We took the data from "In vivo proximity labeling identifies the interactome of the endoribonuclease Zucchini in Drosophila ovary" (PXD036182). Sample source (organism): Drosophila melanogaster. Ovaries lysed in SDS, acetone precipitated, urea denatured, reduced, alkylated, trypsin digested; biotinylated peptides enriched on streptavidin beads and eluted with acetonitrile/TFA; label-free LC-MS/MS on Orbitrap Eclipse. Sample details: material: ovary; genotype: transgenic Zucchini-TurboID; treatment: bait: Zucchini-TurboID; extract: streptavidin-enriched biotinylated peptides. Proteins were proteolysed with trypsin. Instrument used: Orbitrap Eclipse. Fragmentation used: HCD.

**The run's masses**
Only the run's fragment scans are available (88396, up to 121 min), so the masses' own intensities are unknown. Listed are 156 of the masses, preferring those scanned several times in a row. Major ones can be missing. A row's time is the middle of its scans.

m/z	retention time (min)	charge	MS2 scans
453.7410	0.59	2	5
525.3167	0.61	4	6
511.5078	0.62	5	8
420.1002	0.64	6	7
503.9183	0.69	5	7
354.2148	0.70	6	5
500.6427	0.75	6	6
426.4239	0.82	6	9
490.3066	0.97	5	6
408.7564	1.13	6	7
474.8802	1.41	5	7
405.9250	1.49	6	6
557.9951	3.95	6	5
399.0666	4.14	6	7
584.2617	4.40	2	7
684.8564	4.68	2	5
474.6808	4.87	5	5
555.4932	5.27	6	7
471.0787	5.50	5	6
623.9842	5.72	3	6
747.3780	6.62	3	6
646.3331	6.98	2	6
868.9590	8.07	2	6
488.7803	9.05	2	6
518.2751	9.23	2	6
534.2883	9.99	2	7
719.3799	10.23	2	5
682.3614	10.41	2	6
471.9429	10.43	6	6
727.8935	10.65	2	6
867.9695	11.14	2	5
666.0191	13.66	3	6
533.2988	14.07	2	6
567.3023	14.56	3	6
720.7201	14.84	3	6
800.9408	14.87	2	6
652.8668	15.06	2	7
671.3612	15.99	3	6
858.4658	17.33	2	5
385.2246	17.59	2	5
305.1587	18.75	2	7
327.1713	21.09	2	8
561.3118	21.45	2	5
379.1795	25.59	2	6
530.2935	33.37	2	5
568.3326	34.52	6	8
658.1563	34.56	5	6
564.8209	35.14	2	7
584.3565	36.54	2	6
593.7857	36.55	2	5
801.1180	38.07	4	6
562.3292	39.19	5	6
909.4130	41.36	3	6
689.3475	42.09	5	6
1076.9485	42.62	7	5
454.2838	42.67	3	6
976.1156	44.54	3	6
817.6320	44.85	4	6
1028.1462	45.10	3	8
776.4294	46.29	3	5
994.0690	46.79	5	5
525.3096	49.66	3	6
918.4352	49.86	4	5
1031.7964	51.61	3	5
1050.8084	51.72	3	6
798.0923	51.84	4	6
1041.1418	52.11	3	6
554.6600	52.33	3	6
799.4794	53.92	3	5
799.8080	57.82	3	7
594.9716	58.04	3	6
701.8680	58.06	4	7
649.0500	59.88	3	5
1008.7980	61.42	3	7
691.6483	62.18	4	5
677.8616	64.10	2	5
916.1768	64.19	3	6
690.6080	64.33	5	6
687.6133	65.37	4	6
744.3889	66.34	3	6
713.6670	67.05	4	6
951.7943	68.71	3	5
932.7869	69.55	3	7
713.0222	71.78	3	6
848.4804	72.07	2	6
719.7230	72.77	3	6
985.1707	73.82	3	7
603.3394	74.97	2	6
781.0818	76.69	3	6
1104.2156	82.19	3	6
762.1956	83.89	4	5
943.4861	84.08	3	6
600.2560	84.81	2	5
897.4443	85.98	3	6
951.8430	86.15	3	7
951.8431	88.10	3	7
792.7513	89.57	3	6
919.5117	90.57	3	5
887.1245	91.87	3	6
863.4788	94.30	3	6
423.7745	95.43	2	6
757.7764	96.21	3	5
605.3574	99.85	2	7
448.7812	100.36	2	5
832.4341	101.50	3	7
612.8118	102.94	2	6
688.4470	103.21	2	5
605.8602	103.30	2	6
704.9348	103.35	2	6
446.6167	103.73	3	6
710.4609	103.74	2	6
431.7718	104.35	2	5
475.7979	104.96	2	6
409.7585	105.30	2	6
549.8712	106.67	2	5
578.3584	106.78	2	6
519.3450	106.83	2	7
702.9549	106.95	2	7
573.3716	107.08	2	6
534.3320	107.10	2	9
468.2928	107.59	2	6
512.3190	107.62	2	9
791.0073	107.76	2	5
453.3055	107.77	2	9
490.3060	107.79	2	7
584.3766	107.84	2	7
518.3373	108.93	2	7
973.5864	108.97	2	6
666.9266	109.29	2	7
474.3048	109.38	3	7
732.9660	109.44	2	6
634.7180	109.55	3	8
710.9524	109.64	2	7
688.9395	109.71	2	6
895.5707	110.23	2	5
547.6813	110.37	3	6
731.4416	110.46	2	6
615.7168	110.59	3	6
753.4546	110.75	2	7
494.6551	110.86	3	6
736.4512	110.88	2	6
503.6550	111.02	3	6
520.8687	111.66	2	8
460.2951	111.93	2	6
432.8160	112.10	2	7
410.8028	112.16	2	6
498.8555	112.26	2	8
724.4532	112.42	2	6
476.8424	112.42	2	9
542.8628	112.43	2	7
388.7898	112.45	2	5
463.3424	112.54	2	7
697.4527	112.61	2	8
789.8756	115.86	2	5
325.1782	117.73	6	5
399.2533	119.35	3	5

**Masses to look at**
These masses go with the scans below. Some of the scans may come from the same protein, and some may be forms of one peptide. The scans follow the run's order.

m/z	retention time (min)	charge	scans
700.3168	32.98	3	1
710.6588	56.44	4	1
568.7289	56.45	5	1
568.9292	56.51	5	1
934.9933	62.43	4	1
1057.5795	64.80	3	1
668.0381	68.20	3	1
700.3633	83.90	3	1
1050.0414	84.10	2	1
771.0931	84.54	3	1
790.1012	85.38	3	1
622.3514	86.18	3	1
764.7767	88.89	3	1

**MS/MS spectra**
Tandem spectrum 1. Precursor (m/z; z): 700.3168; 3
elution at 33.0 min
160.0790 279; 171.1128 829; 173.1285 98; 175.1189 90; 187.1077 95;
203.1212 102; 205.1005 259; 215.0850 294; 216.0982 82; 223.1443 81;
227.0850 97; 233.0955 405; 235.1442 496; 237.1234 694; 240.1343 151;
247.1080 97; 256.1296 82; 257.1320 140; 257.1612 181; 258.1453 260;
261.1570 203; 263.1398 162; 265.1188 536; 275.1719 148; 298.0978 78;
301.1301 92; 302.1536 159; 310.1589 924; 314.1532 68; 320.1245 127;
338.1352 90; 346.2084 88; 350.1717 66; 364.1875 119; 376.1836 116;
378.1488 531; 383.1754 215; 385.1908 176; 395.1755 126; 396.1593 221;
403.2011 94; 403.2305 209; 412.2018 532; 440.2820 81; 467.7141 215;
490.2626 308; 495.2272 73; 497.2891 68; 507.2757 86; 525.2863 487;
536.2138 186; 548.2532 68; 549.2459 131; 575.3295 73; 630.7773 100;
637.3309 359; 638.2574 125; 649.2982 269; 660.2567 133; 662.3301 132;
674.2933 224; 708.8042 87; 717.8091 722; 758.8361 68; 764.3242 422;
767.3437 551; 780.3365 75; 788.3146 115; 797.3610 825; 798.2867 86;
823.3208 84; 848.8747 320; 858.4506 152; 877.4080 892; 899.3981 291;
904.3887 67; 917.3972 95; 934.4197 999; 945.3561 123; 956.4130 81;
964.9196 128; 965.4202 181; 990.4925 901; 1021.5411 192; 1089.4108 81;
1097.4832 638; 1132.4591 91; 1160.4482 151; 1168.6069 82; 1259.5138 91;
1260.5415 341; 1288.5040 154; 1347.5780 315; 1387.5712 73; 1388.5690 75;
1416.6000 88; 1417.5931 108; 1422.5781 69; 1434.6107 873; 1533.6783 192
Likeliest peptide: AVMTYVSSYYHC[Carbamidomethyl]FSGAQK 99%
From: Alpha-actinin, sarcomeric (Actn, P18091)
Ion assignments:
171.11,b2
187.11,int. VS
205.10,int. MT-CO
215.09,int. MT-H2O
216.10,int. SGA
233.10,int. MT
235.14,int. YV-CO
237.12,y5-NH3++
247.11,int. TY-H2O
257.16,y2-H2O
258.15,y2-NH3
263.14,int. YV
265.12,int. TY
275.17,y2
298.10,int. HC[Carbamidomethyl]
301.13,int. YH
302.15,b3
320.12,int. SSY-H2O
338.14,int. SSY
346.21,y3
350.17,int. YVS
364.19,int. TYV
378.15,int. MTY-H2O
385.19,b4-H2O
396.16,int. MTY
403.20,b4
403.23,y4
467.71,y8++
490.26,y5
495.23,int. VMTY
548.25,b5-H2O
549.25,y9++
630.78,y10++
637.33,y6
674.29,y11++
708.80,y12-H2O++
717.81,y12++
758.84,y13-NH3++
767.34,y13++
780.34,y7-NH3
797.36,y7
899.40,y15++
917.40,y8-NH3
934.42,y8
956.41,y16-NH3++
964.92,y16++
965.42,y16++ isotope
1097.48,y9
1260.54,y10
1347.58,y11
1416.60,y12-H2O
1417.59,y12-NH3
1434.61,y12
1533.68,y13

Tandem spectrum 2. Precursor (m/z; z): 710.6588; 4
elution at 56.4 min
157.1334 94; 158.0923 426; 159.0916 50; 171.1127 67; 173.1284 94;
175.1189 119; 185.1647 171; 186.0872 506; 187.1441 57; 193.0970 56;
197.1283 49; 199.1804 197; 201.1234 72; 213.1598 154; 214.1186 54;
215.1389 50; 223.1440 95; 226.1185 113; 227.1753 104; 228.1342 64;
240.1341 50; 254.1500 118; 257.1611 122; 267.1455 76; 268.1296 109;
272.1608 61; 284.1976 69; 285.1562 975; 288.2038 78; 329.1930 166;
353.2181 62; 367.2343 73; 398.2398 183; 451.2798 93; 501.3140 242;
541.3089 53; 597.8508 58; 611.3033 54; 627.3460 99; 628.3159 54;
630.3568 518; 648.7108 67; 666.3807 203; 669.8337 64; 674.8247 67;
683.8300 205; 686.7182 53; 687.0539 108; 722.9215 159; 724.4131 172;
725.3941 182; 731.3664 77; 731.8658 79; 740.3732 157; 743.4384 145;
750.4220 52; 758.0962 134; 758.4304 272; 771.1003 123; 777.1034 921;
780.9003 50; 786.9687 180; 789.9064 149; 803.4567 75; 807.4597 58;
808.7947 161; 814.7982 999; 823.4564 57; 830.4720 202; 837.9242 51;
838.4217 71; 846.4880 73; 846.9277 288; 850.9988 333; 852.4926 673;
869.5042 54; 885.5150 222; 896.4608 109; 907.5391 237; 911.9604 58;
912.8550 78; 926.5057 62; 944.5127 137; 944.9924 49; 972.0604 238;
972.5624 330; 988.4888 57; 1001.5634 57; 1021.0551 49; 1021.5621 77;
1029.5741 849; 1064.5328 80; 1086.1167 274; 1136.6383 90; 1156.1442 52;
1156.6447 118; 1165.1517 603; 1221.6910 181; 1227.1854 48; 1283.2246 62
Likeliest peptide: NAVILGTIDEIQKLHIRTVPLGEGPR 99%
From: DNA damage-binding protein 1 (pic, Q9XYZ5)
Ion assignments:
158.09,a2
171.11,int. AV
173.13,int. TV-CO
175.12,y1
185.16,int. VI-CO
186.09,b2
187.14,int. TI-CO
197.13,int. VP
199.18,int. IL-CO
201.12,int. TV
213.16,int. VI
215.14,int. TI
227.18,int. IL
254.15,int. LGT-H2O
257.16,a3
267.15,b3-H2O
268.13,b3-NH3
272.16,int. LGT
284.20,int. AVI
285.16,b3
329.19,y3
367.23,int. VPLG
398.24,b4
541.31,y10++
597.85,y11++
666.38,y12++
686.72,y18+++
687.05,y18+++ isotope
722.92,y13++
724.41,y19+++
725.39,y7
758.10,y20+++
758.43,y20+++ isotope
777.10,y21+++
786.97,y14++
814.80,y22+++
851.00,y15++
852.49,y23+++
885.52,y24+++
907.54,y16++
972.06,y17++
972.56,y17++ isotope
1021.06,y18-NH3++
1021.56,y18-NH3++ isotope
1029.57,y18++
1086.12,y19++
1136.64,y20++
1156.14,y21-H2O++
1156.64,y21-NH3++
1165.15,y21++
1221.69,y22++

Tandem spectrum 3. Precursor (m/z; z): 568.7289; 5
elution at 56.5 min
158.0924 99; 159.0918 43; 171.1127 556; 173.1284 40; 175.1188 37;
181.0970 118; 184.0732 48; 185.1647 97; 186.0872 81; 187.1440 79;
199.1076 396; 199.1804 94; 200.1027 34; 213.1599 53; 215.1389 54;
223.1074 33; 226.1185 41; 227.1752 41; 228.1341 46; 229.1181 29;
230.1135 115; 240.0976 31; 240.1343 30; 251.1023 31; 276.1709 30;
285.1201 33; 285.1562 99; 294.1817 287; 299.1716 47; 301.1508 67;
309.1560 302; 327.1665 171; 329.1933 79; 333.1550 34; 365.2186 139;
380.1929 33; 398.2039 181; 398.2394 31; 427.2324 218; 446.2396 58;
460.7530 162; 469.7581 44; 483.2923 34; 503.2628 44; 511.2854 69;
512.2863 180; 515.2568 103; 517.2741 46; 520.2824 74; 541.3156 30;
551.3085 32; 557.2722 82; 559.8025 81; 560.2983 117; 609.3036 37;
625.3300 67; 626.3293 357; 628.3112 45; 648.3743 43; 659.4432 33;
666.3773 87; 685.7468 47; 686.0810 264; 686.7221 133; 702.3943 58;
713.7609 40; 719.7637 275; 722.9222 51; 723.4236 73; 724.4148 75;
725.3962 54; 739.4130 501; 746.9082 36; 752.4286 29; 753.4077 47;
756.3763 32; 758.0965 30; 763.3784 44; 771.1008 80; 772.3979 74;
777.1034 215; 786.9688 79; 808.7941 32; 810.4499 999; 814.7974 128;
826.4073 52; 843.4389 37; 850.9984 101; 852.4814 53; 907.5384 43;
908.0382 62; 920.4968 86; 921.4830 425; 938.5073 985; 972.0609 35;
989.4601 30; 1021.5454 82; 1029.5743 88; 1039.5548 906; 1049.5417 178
The same neutral mass as scan 2, in a different charge state and at about the same time. Recurring here: scan 2's y16++, y17++, y18++, y18+++, y19+++, y20+++, y21+++ and y22+++.
Likeliest peptide: NAVILGTIDEIQKLHIRTVPLGEGPR 90%
From: DNA damage-binding protein 1 (pic, Q9XYZ5)
Ion assignments:
158.09,a2
175.12,y1
186.09,b2
285.16,b3
329.19,y3
398.24,b4
515.26,y5
648.37,y17+++
666.38,y12++
686.72,y18+++
722.92,y13++
723.42,y13++ isotope
724.41,y19+++
725.40,y7
758.10,y20+++
777.10,y21+++
786.97,y14++
814.80,y22+++
851.00,y15++
907.54,y16++
908.04,y16++ isotope
972.06,y17++
1029.57,y18++

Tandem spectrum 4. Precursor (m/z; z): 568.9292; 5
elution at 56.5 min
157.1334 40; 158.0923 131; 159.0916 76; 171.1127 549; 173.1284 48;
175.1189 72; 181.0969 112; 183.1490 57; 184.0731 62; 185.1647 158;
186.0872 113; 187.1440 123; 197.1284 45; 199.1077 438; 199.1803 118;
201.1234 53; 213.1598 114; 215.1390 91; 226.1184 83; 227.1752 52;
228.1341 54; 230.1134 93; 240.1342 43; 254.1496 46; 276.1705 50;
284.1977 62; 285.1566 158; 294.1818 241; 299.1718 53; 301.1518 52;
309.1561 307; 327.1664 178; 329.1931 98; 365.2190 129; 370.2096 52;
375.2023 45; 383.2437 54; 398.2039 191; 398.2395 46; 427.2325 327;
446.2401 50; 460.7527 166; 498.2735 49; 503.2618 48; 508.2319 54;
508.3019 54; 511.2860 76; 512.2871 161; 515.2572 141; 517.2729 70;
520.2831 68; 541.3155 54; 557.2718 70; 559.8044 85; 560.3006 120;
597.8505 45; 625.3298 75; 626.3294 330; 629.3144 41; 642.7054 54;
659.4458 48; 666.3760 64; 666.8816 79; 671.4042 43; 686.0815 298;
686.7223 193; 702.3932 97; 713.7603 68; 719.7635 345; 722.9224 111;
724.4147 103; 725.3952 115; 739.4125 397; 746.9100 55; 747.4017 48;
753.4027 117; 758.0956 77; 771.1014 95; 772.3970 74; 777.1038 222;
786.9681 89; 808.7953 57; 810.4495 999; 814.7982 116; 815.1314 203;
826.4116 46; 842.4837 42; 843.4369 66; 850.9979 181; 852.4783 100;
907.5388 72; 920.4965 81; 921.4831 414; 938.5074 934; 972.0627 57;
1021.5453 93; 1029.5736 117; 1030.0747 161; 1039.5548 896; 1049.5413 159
Likeliest peptide: NAVILGTIDEIQKLHIRTVPLGEGPR via the M+1 peak 99%
From: DNA damage-binding protein 1 (pic, Q9XYZ5)
Ion assignments:
158.09,a2
175.12,y1
186.09,b2
285.16,b3
329.19,y3
398.24,b4
515.26,y5
597.85,y11++
666.38,y12++
666.88,y12++ isotope
686.72,y18+++
722.92,y13++
724.41,y19+++
725.40,y7
758.10,y20+++
777.10,y21+++
786.97,y14++
814.80,y22+++
815.13,y22+++ isotope
842.48,y15-NH3++
851.00,y15++
907.54,y16++
972.06,y17++
1029.57,y18++
1030.07,y18++ isotope

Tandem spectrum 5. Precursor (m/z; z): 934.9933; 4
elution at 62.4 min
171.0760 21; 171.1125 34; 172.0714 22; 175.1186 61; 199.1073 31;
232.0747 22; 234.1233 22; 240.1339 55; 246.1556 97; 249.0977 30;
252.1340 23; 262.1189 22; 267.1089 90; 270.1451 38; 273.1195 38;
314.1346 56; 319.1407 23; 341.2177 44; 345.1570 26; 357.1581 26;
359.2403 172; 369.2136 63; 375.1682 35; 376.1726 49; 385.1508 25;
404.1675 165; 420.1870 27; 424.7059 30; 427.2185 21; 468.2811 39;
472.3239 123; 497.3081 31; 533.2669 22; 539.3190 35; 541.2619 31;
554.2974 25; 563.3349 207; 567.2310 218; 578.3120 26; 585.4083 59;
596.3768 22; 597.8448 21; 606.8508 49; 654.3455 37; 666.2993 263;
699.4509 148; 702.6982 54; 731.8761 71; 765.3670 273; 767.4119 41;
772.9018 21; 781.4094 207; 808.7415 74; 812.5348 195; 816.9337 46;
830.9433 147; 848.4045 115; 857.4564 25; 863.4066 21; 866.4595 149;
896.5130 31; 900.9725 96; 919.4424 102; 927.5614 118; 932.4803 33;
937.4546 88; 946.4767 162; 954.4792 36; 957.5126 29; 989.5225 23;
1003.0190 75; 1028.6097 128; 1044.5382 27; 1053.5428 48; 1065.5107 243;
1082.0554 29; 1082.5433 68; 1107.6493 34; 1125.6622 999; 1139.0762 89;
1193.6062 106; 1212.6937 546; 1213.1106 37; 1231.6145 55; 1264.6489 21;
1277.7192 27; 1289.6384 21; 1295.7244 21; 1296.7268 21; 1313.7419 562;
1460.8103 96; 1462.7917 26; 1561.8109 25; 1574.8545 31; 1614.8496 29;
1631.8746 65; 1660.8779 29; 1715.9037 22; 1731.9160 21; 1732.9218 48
Likeliest peptide: [Acetyl]-SHHYVVTAQKPTAVVAC[Carbamidomethyl]LTGNFTSPTDLNLIIAR 99%
From: DNA damage-binding protein 1 (pic, Q9XYZ5)
Ion assignments:
171.11,int. AV
172.07,int. GN
175.12,y1
199.11,int. PT
232.07,int. AC[Carbamidomethyl]
234.12,int. NF-CO
246.16,y2
249.10,b2-H2O
252.13,int. PTA-H2O
262.12,int. NF
267.11,b2
270.15,int. PTA
273.12,int. TGN
314.13,int. PTD
319.14,int. GNF
341.22,int. LNL
345.16,int. AC[Carbamidomethyl]L
357.16,int. C[Carbamidomethyl]LT-H2O
359.24,y3
369.21,int. PTAV
375.17,int. C[Carbamidomethyl]LT
376.17,a3
404.17,b3
420.19,int. TGNF
424.71,b7-H2O++
427.22,int. PTDL
468.28,int. PTAVV
472.32,y4
539.32,int. PTAVVA
541.26,int. PTDLN
554.30,b15+++
563.33,y10++
567.23,b4
585.41,y5
597.84,y11-H2O++
606.85,y11++
654.35,int. PTDLNL
666.30,b5
699.45,y6
702.70,b19+++
731.88,b13++
765.37,b6
772.90,b14-NH3++
781.41,b14++
808.74,b22+++
812.53,y7
830.94,b15++
848.40,b7-H2O
857.46,b16-H2O++
866.46,b16++
919.44,b8-H2O
927.56,y8
937.45,b8
946.48,b17++
1003.02,b18++
1028.61,y9
1044.54,b19-H2O++
1053.54,b19++
1065.51,b9
1082.06,b20++
1107.65,y10-H2O
1125.66,y10
1139.08,b21++
1193.61,b10
1212.69,y11
1295.72,y12-H2O
1296.73,y12-NH3
1313.74,y12
1460.81,y13
1561.81,b14
1574.85,y14
1614.85,y15-NH3
1631.87,y15
1660.88,b15
1715.90,y16-NH3
1731.92,b16
1732.92,y16

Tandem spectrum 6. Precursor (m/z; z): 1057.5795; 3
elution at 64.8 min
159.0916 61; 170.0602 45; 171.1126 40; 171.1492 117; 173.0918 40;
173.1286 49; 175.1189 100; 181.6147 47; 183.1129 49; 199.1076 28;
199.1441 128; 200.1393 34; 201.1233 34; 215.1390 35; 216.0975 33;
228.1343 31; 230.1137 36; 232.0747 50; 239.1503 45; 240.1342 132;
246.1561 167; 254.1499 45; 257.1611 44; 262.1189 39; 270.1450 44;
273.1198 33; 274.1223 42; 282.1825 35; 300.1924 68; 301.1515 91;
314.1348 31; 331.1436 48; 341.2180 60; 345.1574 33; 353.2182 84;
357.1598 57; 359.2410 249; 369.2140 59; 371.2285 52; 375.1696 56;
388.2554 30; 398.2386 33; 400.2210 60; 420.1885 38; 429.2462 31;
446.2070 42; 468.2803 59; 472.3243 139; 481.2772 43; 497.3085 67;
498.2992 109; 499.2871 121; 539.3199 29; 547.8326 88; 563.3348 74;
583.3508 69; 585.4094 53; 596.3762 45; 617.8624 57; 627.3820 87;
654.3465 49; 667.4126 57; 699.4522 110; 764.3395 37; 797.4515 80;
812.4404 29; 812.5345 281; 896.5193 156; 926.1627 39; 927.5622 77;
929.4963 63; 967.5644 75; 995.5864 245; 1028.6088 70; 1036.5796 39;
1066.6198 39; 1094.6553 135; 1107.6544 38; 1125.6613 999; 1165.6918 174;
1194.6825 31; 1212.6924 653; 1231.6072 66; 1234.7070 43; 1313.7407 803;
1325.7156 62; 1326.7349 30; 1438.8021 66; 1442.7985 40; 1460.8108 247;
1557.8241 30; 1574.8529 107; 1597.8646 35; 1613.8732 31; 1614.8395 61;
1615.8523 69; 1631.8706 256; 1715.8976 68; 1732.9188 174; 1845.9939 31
Against scan 5, this peptide measures about 566.23 Da lighter. The peaks in common include that scan's y10, y10++, y11, y12, y13, y14, y15 and y16. Moved by the same mass: that scan's b6 to 199.14 (b2 here), b8 to 371.23 (b4 here), b9 to 499.29 (b5 here), b10 to 627.38 (b6 here), b14 to 995.59 (b10 here).
Likeliest peptide: VVTAQKPTAVVAC[Carbamidomethyl]LTGNFTSPTDLNLIIAR 99%
From: DNA damage-binding protein 1 (pic, Q9XYZ5)
Ion assignments:
171.11,int. AV
171.15,a2
173.09,int. TA
173.13,int. VT-CO
175.12,y1
183.11,int. VT-H2O
199.11,int. PT
199.14,b2
200.14,int. LN-CO
201.12,int. VT
215.14,int. LT
228.13,int. LN
232.07,int. AC[Carbamidomethyl]
246.16,y2
257.16,int. QK
262.12,int. NF
270.15,int. PTA
273.12,int. TGN
274.12,int. C[Carbamidomethyl]L
282.18,b3-H2O
300.19,b3
301.15,int. TAQ
314.13,int. PTD
331.14,int. VAC[Carbamidomethyl]
341.22,int. LNL
345.16,int. AC[Carbamidomethyl]L
353.22,b4-H2O
357.16,int. C[Carbamidomethyl]LT-H2O
359.24,y3
369.21,int. PTAV
371.23,b4
375.17,int. C[Carbamidomethyl]LT
398.24,int. KPTA
400.22,int. VTAQ
420.19,int. TGNF
429.25,int. TAQK
446.21,int. AC[Carbamidomethyl]LT
468.28,int. PTAVV
472.32,y4
481.28,b5-H2O
498.30,b10++
499.29,b5
539.32,b11-NH3++
547.83,b11++
563.33,y10++
583.35,b12++
585.41,y5
627.38,b6
654.35,int. PTDLNL
699.45,y6
812.53,y7
896.52,b9
927.56,y8
929.50,b18++
995.59,b10
1028.61,y9
1094.66,b11
1107.65,y10-H2O
1125.66,y10
1165.69,b12
1194.68,y11-H2O
1212.69,y11
1313.74,y12
1325.72,b13
1438.80,b14
1442.80,y13-H2O
1460.81,y13
1557.82,y14-NH3
1574.85,y14
1613.87,y15-H2O
1614.84,y15-NH3
1615.85,y15-NH3 isotope
1631.87,y15
1715.90,y16-NH3
1732.92,y16
1845.99,y17

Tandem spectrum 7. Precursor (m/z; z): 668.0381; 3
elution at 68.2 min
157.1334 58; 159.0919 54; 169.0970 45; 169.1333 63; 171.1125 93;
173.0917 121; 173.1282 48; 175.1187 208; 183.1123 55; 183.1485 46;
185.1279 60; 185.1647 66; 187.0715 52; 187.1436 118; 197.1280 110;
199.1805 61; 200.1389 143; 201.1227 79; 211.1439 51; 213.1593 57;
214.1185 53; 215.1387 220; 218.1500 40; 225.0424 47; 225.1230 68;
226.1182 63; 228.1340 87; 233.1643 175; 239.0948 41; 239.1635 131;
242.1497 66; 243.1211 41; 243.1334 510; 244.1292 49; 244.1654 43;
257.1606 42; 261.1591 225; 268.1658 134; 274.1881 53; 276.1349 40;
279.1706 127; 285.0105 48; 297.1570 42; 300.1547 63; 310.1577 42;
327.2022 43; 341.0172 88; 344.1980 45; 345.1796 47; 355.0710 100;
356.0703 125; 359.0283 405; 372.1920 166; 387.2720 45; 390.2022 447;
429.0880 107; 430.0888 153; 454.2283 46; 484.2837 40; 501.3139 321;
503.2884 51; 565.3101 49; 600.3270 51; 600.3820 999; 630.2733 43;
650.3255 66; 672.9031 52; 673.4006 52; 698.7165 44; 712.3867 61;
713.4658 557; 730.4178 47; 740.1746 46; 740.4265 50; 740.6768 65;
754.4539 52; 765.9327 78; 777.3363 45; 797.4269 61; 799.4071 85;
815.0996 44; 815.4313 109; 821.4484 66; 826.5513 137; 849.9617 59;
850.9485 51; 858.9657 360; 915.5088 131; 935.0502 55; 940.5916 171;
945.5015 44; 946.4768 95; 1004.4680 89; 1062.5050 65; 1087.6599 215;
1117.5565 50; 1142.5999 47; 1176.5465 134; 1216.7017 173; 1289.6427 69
Likeliest peptide: ATLGEADKEFNLIVNLVR 99%
From: Alpha-actinin, sarcomeric (Actn, P18091)
Ion assignments:
171.11,int. LG
173.09,b2
175.12,y1
185.16,int. IV-CO
187.07,int. GE
187.14,int. TL-CO
197.13,int. TL-H2O
200.14,int. NL-CO
213.16,int. IV
214.12,int. VN
215.14,int. TL
228.13,int. NL
244.13,int. DK
257.16,y2-NH3
268.17,b3-H2O
274.19,y2
300.15,int. LGE
327.20,int. IVN
387.27,y3
454.23,b5-H2O
484.28,y4-NH3
501.31,y4
600.38,y5
672.90,y11++
673.40,y11++ isotope
713.47,y6
730.42,y12++
765.93,y13++
799.41,b15-H2O++
821.45,y14-H2O++
826.55,y7
849.96,y15-H2O++
858.97,y15++
915.51,y16++
940.59,y8
1062.51,b10
1087.66,y9
1176.55,b11
1216.70,y10
1289.64,b12

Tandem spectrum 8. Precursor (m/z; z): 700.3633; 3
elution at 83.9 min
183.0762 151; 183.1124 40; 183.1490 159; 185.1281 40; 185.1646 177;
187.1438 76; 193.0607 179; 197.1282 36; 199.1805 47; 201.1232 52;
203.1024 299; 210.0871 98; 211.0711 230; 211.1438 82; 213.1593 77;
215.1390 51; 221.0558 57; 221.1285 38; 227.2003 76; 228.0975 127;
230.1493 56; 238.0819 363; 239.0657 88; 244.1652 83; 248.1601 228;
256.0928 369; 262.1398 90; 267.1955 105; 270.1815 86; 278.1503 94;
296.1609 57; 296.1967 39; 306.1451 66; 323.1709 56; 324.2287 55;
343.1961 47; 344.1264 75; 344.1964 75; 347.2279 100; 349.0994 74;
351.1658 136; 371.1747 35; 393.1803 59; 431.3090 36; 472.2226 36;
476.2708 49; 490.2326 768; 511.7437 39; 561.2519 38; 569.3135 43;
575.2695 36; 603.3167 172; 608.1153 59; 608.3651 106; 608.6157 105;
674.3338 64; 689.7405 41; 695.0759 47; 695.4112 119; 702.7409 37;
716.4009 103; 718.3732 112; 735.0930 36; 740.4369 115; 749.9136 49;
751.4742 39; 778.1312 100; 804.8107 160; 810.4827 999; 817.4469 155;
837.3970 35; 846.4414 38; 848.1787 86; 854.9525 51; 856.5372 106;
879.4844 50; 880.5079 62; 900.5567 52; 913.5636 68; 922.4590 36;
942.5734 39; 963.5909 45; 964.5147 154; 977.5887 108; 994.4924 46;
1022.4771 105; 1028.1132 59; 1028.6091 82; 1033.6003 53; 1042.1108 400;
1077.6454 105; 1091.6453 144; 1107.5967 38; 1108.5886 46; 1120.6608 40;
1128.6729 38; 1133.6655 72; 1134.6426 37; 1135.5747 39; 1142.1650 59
Likeliest peptide: VIGMC[Carbamidomethyl]LYQGLFTIIPMDK 99%
From: DNA damage-binding protein 1 (pic, Q9XYZ5)
Ion assignments:
185.16,a2
213.16,b2
262.14,y2
270.18,b3
324.23,int. IIP
344.13,int. PMD
349.10,int. GMC[Carbamidomethyl]
393.18,y3
472.22,y4-H2O
490.23,y4
561.25,b5
603.32,y5
674.33,b6
716.40,y6
817.45,y7
837.40,b7
964.51,y8
1022.48,b9
1135.57,b10

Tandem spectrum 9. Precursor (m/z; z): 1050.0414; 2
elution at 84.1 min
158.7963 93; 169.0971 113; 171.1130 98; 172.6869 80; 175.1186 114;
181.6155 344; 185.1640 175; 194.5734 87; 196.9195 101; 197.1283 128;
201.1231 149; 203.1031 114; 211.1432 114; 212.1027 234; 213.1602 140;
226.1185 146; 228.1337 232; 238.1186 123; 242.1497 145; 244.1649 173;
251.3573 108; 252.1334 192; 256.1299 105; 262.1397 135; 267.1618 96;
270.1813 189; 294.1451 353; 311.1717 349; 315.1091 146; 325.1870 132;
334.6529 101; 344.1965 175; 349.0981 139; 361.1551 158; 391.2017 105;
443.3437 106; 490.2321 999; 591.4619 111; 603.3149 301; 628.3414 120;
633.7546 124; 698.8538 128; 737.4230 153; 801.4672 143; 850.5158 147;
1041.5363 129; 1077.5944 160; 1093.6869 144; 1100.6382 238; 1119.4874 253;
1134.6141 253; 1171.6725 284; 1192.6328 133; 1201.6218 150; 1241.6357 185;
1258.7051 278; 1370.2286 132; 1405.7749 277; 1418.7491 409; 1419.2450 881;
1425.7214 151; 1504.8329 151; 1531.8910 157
The same neutral mass as scan 8, at another charge and at about the same time. Shared peaks include scan 8's b2, b3, y2, y4 and y5.
Likeliest peptide: VIGMC[Carbamidomethyl]LYQGLFTIIPMDK 90%
From: DNA damage-binding protein 1 (pic, Q9XYZ5)
Ion assignments:
185.16,a2
213.16,b2
262.14,y2
270.18,b3
349.10,int. GMC[Carbamidomethyl]
490.23,y4
603.31,y5
1041.54,precursor-NH3++
1077.59,y9
1134.61,y10
1425.72,y12
Likely interfering peptide: LGIPTLVFSAGLGNSVVSVLR/2 at m/z 1050.12, with b2 171.11, y1 175.12, y11 1100.64, y12 1171.67, y13 1258.71, y14 1405.77

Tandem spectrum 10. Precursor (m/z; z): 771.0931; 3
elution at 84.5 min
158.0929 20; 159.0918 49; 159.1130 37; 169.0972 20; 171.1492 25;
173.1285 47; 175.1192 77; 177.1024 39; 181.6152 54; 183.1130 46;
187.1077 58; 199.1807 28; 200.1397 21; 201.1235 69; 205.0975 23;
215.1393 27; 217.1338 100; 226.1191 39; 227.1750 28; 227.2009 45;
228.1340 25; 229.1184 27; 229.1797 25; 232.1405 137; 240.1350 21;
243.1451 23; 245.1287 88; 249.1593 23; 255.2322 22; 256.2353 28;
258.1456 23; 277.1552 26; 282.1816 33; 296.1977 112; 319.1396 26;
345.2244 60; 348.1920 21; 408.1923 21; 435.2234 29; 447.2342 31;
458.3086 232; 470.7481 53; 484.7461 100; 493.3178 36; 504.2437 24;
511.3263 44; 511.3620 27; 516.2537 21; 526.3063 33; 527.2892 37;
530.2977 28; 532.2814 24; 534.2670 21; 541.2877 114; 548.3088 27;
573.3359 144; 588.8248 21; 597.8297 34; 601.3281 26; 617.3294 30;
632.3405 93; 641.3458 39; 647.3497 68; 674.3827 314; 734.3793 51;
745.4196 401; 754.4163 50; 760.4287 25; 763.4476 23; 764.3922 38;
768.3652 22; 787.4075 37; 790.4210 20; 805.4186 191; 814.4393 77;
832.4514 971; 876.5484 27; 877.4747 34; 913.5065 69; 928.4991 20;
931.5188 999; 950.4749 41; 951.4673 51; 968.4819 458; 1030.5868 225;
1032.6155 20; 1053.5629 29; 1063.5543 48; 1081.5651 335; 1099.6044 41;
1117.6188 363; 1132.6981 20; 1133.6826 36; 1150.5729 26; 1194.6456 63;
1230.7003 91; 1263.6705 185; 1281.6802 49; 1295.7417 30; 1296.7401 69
Likeliest peptide: GFNKSLSAYLLSVVSATDLIGR 99%
From: Hermes, isoform A (hrm, Q7JWI7)
Ion assignments:
158.09,y1-NH3
159.11,int. SV-CO
169.10,int. SV-H2O
173.13,int. SL-CO
175.12,y1
177.10,a2
183.11,int. SL-H2O
187.11,int. SV
199.18,int. LL-CO
201.12,int. SL
205.10,b2
227.18,int. LL
229.12,int. DL
232.14,y2
240.14,int. VSA-H2O
243.15,int. NK
249.16,int. YL-CO
258.15,int. VSA
277.16,int. YL
319.14,b3
345.22,y3
348.19,int. AYL
435.22,int. LSAY
447.23,b4
458.31,y4
484.75,b9++
516.25,b5-H2O
532.28,b10-H2O++
534.27,b5
541.29,b10++
573.34,y5
588.82,b11-H2O++
597.83,b11++
632.34,b12-H2O++
641.35,b12++
647.35,b6
674.38,y6
734.38,b7
745.42,y7
787.41,b8-H2O
805.42,b8
814.44,y8-H2O
832.45,y8
913.51,y9-H2O
931.52,y9
950.47,b9-H2O
968.48,b9
1030.59,y10
1063.55,b10-H2O
1081.57,b10
1099.60,y11-H2O
1117.62,y11
1194.65,b11
1230.70,y12
1263.67,b12-H2O
1281.68,b12

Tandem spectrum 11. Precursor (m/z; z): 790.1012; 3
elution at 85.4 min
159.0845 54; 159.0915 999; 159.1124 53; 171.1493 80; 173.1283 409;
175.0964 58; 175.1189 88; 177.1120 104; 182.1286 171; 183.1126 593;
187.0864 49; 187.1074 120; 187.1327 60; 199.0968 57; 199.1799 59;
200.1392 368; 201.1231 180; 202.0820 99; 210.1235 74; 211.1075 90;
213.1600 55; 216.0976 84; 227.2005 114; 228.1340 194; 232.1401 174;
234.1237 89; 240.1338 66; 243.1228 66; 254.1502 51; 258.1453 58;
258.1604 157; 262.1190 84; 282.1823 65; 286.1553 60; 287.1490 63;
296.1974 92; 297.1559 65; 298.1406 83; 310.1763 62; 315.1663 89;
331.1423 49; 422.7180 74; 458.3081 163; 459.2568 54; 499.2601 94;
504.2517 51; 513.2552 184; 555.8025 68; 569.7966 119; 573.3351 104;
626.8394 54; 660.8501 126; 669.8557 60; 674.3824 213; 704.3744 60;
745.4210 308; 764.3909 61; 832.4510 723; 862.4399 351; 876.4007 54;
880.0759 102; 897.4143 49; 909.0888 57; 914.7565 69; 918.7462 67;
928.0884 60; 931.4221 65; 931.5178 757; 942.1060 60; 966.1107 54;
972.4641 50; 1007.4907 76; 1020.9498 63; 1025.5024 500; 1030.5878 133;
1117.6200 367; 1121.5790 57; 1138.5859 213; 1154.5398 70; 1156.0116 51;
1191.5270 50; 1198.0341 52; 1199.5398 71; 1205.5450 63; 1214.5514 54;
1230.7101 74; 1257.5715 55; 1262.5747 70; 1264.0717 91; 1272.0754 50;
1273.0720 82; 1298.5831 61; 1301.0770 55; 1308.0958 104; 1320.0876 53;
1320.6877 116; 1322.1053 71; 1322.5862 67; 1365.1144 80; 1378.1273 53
Against scan 10, this peptide measures about 57.02 Da heavier. Recurring here: that scan's y5, y6, y7, y8, y9, y10, y11 and y12. Moved by the same mass: that scan's b2 to 262.12, b4 to 504.25, b6 to 704.37, b8 to 862.44, b9 to 1025.50.
Likeliest peptide: [Carbamidomethyl]-GFNKSLSAYLLSVVSATDLIGR 50% / GFNK[Carbamidomethyl]SLSAYLLSVVSATDLIGR 10% / other 40%
Positional isomers that this scan does not fully resolve.
From: Hermes, isoform A (hrm, Q7JWI7), if the peptide is right
Ion assignments (best match):
159.11,int. SV-CO
173.13,int. SL-CO
175.12,y1
183.11,int. SL-H2O
187.11,int. SV
201.12,int. SL
232.14,y2
234.12,a2
240.13,int. VSA-H2O
258.15,int. VSA
262.12,b2
422.72,b8-H2O++
458.31,y4
504.25,b4
513.26,b9++
569.80,b10++
573.34,y5
660.85,b12-H2O++
669.86,b12++
674.38,y6
704.37,b6
745.42,y7
832.45,y8
862.44,b8
931.52,y9
1007.49,b9-H2O
1025.50,b9
1030.59,y10
1117.62,y11
1138.59,b10
1230.71,y12
1320.69,b12-H2O

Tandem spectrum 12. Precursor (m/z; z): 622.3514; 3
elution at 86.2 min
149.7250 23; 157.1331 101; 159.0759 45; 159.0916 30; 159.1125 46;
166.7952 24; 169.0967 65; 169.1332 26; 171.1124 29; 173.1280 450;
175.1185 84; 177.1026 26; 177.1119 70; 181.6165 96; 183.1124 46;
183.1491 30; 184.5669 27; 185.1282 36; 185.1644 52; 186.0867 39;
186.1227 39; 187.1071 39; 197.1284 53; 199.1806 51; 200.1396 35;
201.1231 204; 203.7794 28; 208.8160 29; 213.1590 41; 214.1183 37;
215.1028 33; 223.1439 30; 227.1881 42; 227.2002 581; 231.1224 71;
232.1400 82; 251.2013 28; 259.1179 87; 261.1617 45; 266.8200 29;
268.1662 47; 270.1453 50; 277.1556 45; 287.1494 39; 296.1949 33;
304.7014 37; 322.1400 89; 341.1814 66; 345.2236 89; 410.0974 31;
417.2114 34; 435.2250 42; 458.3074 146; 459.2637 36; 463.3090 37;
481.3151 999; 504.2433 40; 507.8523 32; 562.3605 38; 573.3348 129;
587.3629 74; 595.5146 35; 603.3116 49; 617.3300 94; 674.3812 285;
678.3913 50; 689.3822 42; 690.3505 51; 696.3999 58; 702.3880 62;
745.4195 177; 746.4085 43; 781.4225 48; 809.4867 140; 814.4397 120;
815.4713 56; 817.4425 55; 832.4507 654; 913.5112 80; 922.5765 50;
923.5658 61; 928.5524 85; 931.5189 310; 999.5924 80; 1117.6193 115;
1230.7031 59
Relative to scan 10, the neutral mass is about 446.23 Da lighter. Recurring here: scan 10's y4, y5, y6, y7, y8, y9, y11 and y12. Moved by the same mass: that scan's b6 to 201.12 (b2 here).
Likeliest peptide: SLSAYLLSVVSATDLIGR 99%
From: Hermes, isoform A (hrm, Q7JWI7)
Ion assignments:
159.08,int. SA
159.11,int. SV-CO
169.10,int. SV-H2O
171.11,int. IG
173.13,a2
175.12,y1
183.11,b2-H2O
187.11,int. SV
201.12,b2
232.14,y2
270.15,b3-H2O
277.16,int. YL
322.14,int. SAY
341.18,b4-H2O
345.22,y3
435.23,int. LSAY
458.31,y4
504.24,b5-H2O
573.33,y5
617.33,b6-H2O
674.38,y6
745.42,y7
814.44,y8-H2O
817.44,b8-H2O
832.45,y8
913.51,y9-H2O
931.52,y9
1117.62,y11
1230.70,y12
Likely interfering peptide: DIRPLTLLANVDYALLDLRGNK/4 at m/z 621.61, with y5 587.36, b6 696.40, y6 702.39, b7 809.49, y7 815.47, b8 922.58, y8 928.55, y9 999.59

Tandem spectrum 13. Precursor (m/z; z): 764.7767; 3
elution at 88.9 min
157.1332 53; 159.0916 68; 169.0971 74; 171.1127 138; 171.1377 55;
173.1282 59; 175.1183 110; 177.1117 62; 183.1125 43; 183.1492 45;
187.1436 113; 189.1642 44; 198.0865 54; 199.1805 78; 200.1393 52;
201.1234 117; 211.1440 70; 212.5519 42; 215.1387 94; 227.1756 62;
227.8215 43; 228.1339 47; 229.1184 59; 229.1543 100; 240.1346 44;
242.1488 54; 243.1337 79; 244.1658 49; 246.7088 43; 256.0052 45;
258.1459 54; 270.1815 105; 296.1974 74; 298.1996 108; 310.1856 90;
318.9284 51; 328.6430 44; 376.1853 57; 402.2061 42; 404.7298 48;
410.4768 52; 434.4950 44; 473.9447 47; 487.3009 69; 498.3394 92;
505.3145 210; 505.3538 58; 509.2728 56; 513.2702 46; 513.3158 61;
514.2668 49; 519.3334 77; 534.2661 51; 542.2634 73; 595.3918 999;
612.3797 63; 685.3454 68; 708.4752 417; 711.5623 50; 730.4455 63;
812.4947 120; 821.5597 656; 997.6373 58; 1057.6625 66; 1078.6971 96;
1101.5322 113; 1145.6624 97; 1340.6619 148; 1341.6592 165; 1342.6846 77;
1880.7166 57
Likeliest peptide: GLANGLC[Carbamidomethyl]ISGSALGSIILPPLLR 90%
From: Hermes, isoform A (hrm, Q7JWI7)
Ion assignments:
171.11,b2
173.13,int. IS-CO
175.12,y1
183.11,int. IS-H2O
183.15,int. LP-CO
199.18,int. II-CO
201.12,int. IS
211.14,int. LP
227.18,int. II
240.13,int. ISG-H2O
242.15,b3
258.15,int. ISG
298.20,y5++
498.34,y4
509.27,b6-NH3
595.39,y5
708.48,y6
821.56,y7
1078.70,y10
1101.53,b12
1340.66,b15-H2O
1341.66,b15-H2O isotope

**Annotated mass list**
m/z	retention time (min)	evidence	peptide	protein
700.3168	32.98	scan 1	AVMTYVSSYYHC[Carbamidomethyl]FSGAQK	Actn
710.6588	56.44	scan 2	NAVILGTIDEIQKLHIRTVPLGEGPR	pic
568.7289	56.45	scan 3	NAVILGTIDEIQKLHIRTVPLGEGPR	pic
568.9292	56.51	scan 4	NAVILGTIDEIQKLHIRTVPLGEGPR via the M+1 peak	pic
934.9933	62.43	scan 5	[Acetyl]-SHHYVVTAQKPTAVVAC[Carbamidomethyl]LTGNFTSPTDLNLIIAR	pic
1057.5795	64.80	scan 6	VVTAQKPTAVVAC[Carbamidomethyl]LTGNFTSPTDLNLIIAR	pic
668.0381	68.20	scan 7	ATLGEADKEFNLIVNLVR	Actn
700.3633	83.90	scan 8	VIGMC[Carbamidomethyl]LYQGLFTIIPMDK	pic
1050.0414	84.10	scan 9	VIGMC[Carbamidomethyl]LYQGLFTIIPMDK	pic
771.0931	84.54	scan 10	GFNKSLSAYLLSVVSATDLIGR	hrm
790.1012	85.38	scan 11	[Carbamidomethyl]-GFNKSLSAYLLSVVSATDLIGR (uncertain)	hrm, if the peptide is right
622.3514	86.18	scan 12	SLSAYLLSVVSATDLIGR	hrm
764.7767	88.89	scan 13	GLANGLC[Carbamidomethyl]ISGSALGSIILPPLLR	hrm

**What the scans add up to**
- Scans 1 and 7: 2 peptides of Alpha-actinin, sarcomeric (Actn, P18091). These scans cover residues 269-286 and 588-605 of its 924 residues.
- Scans 2, 3, 4, 5, 6, 8 and 9: 4 peptides of DNA damage-binding protein 1 (pic, Q9XYZ5). These scans cover residues 2-35, 130-147 and 696-721 of its 1140 residues.
- Scans 10, 12 and 13: 3 peptides of Hermes, isoform A (hrm, Q7JWI7). These scans cover residues 180-202 and 486-507 of its 658 residues. Scan 11 may belong here too.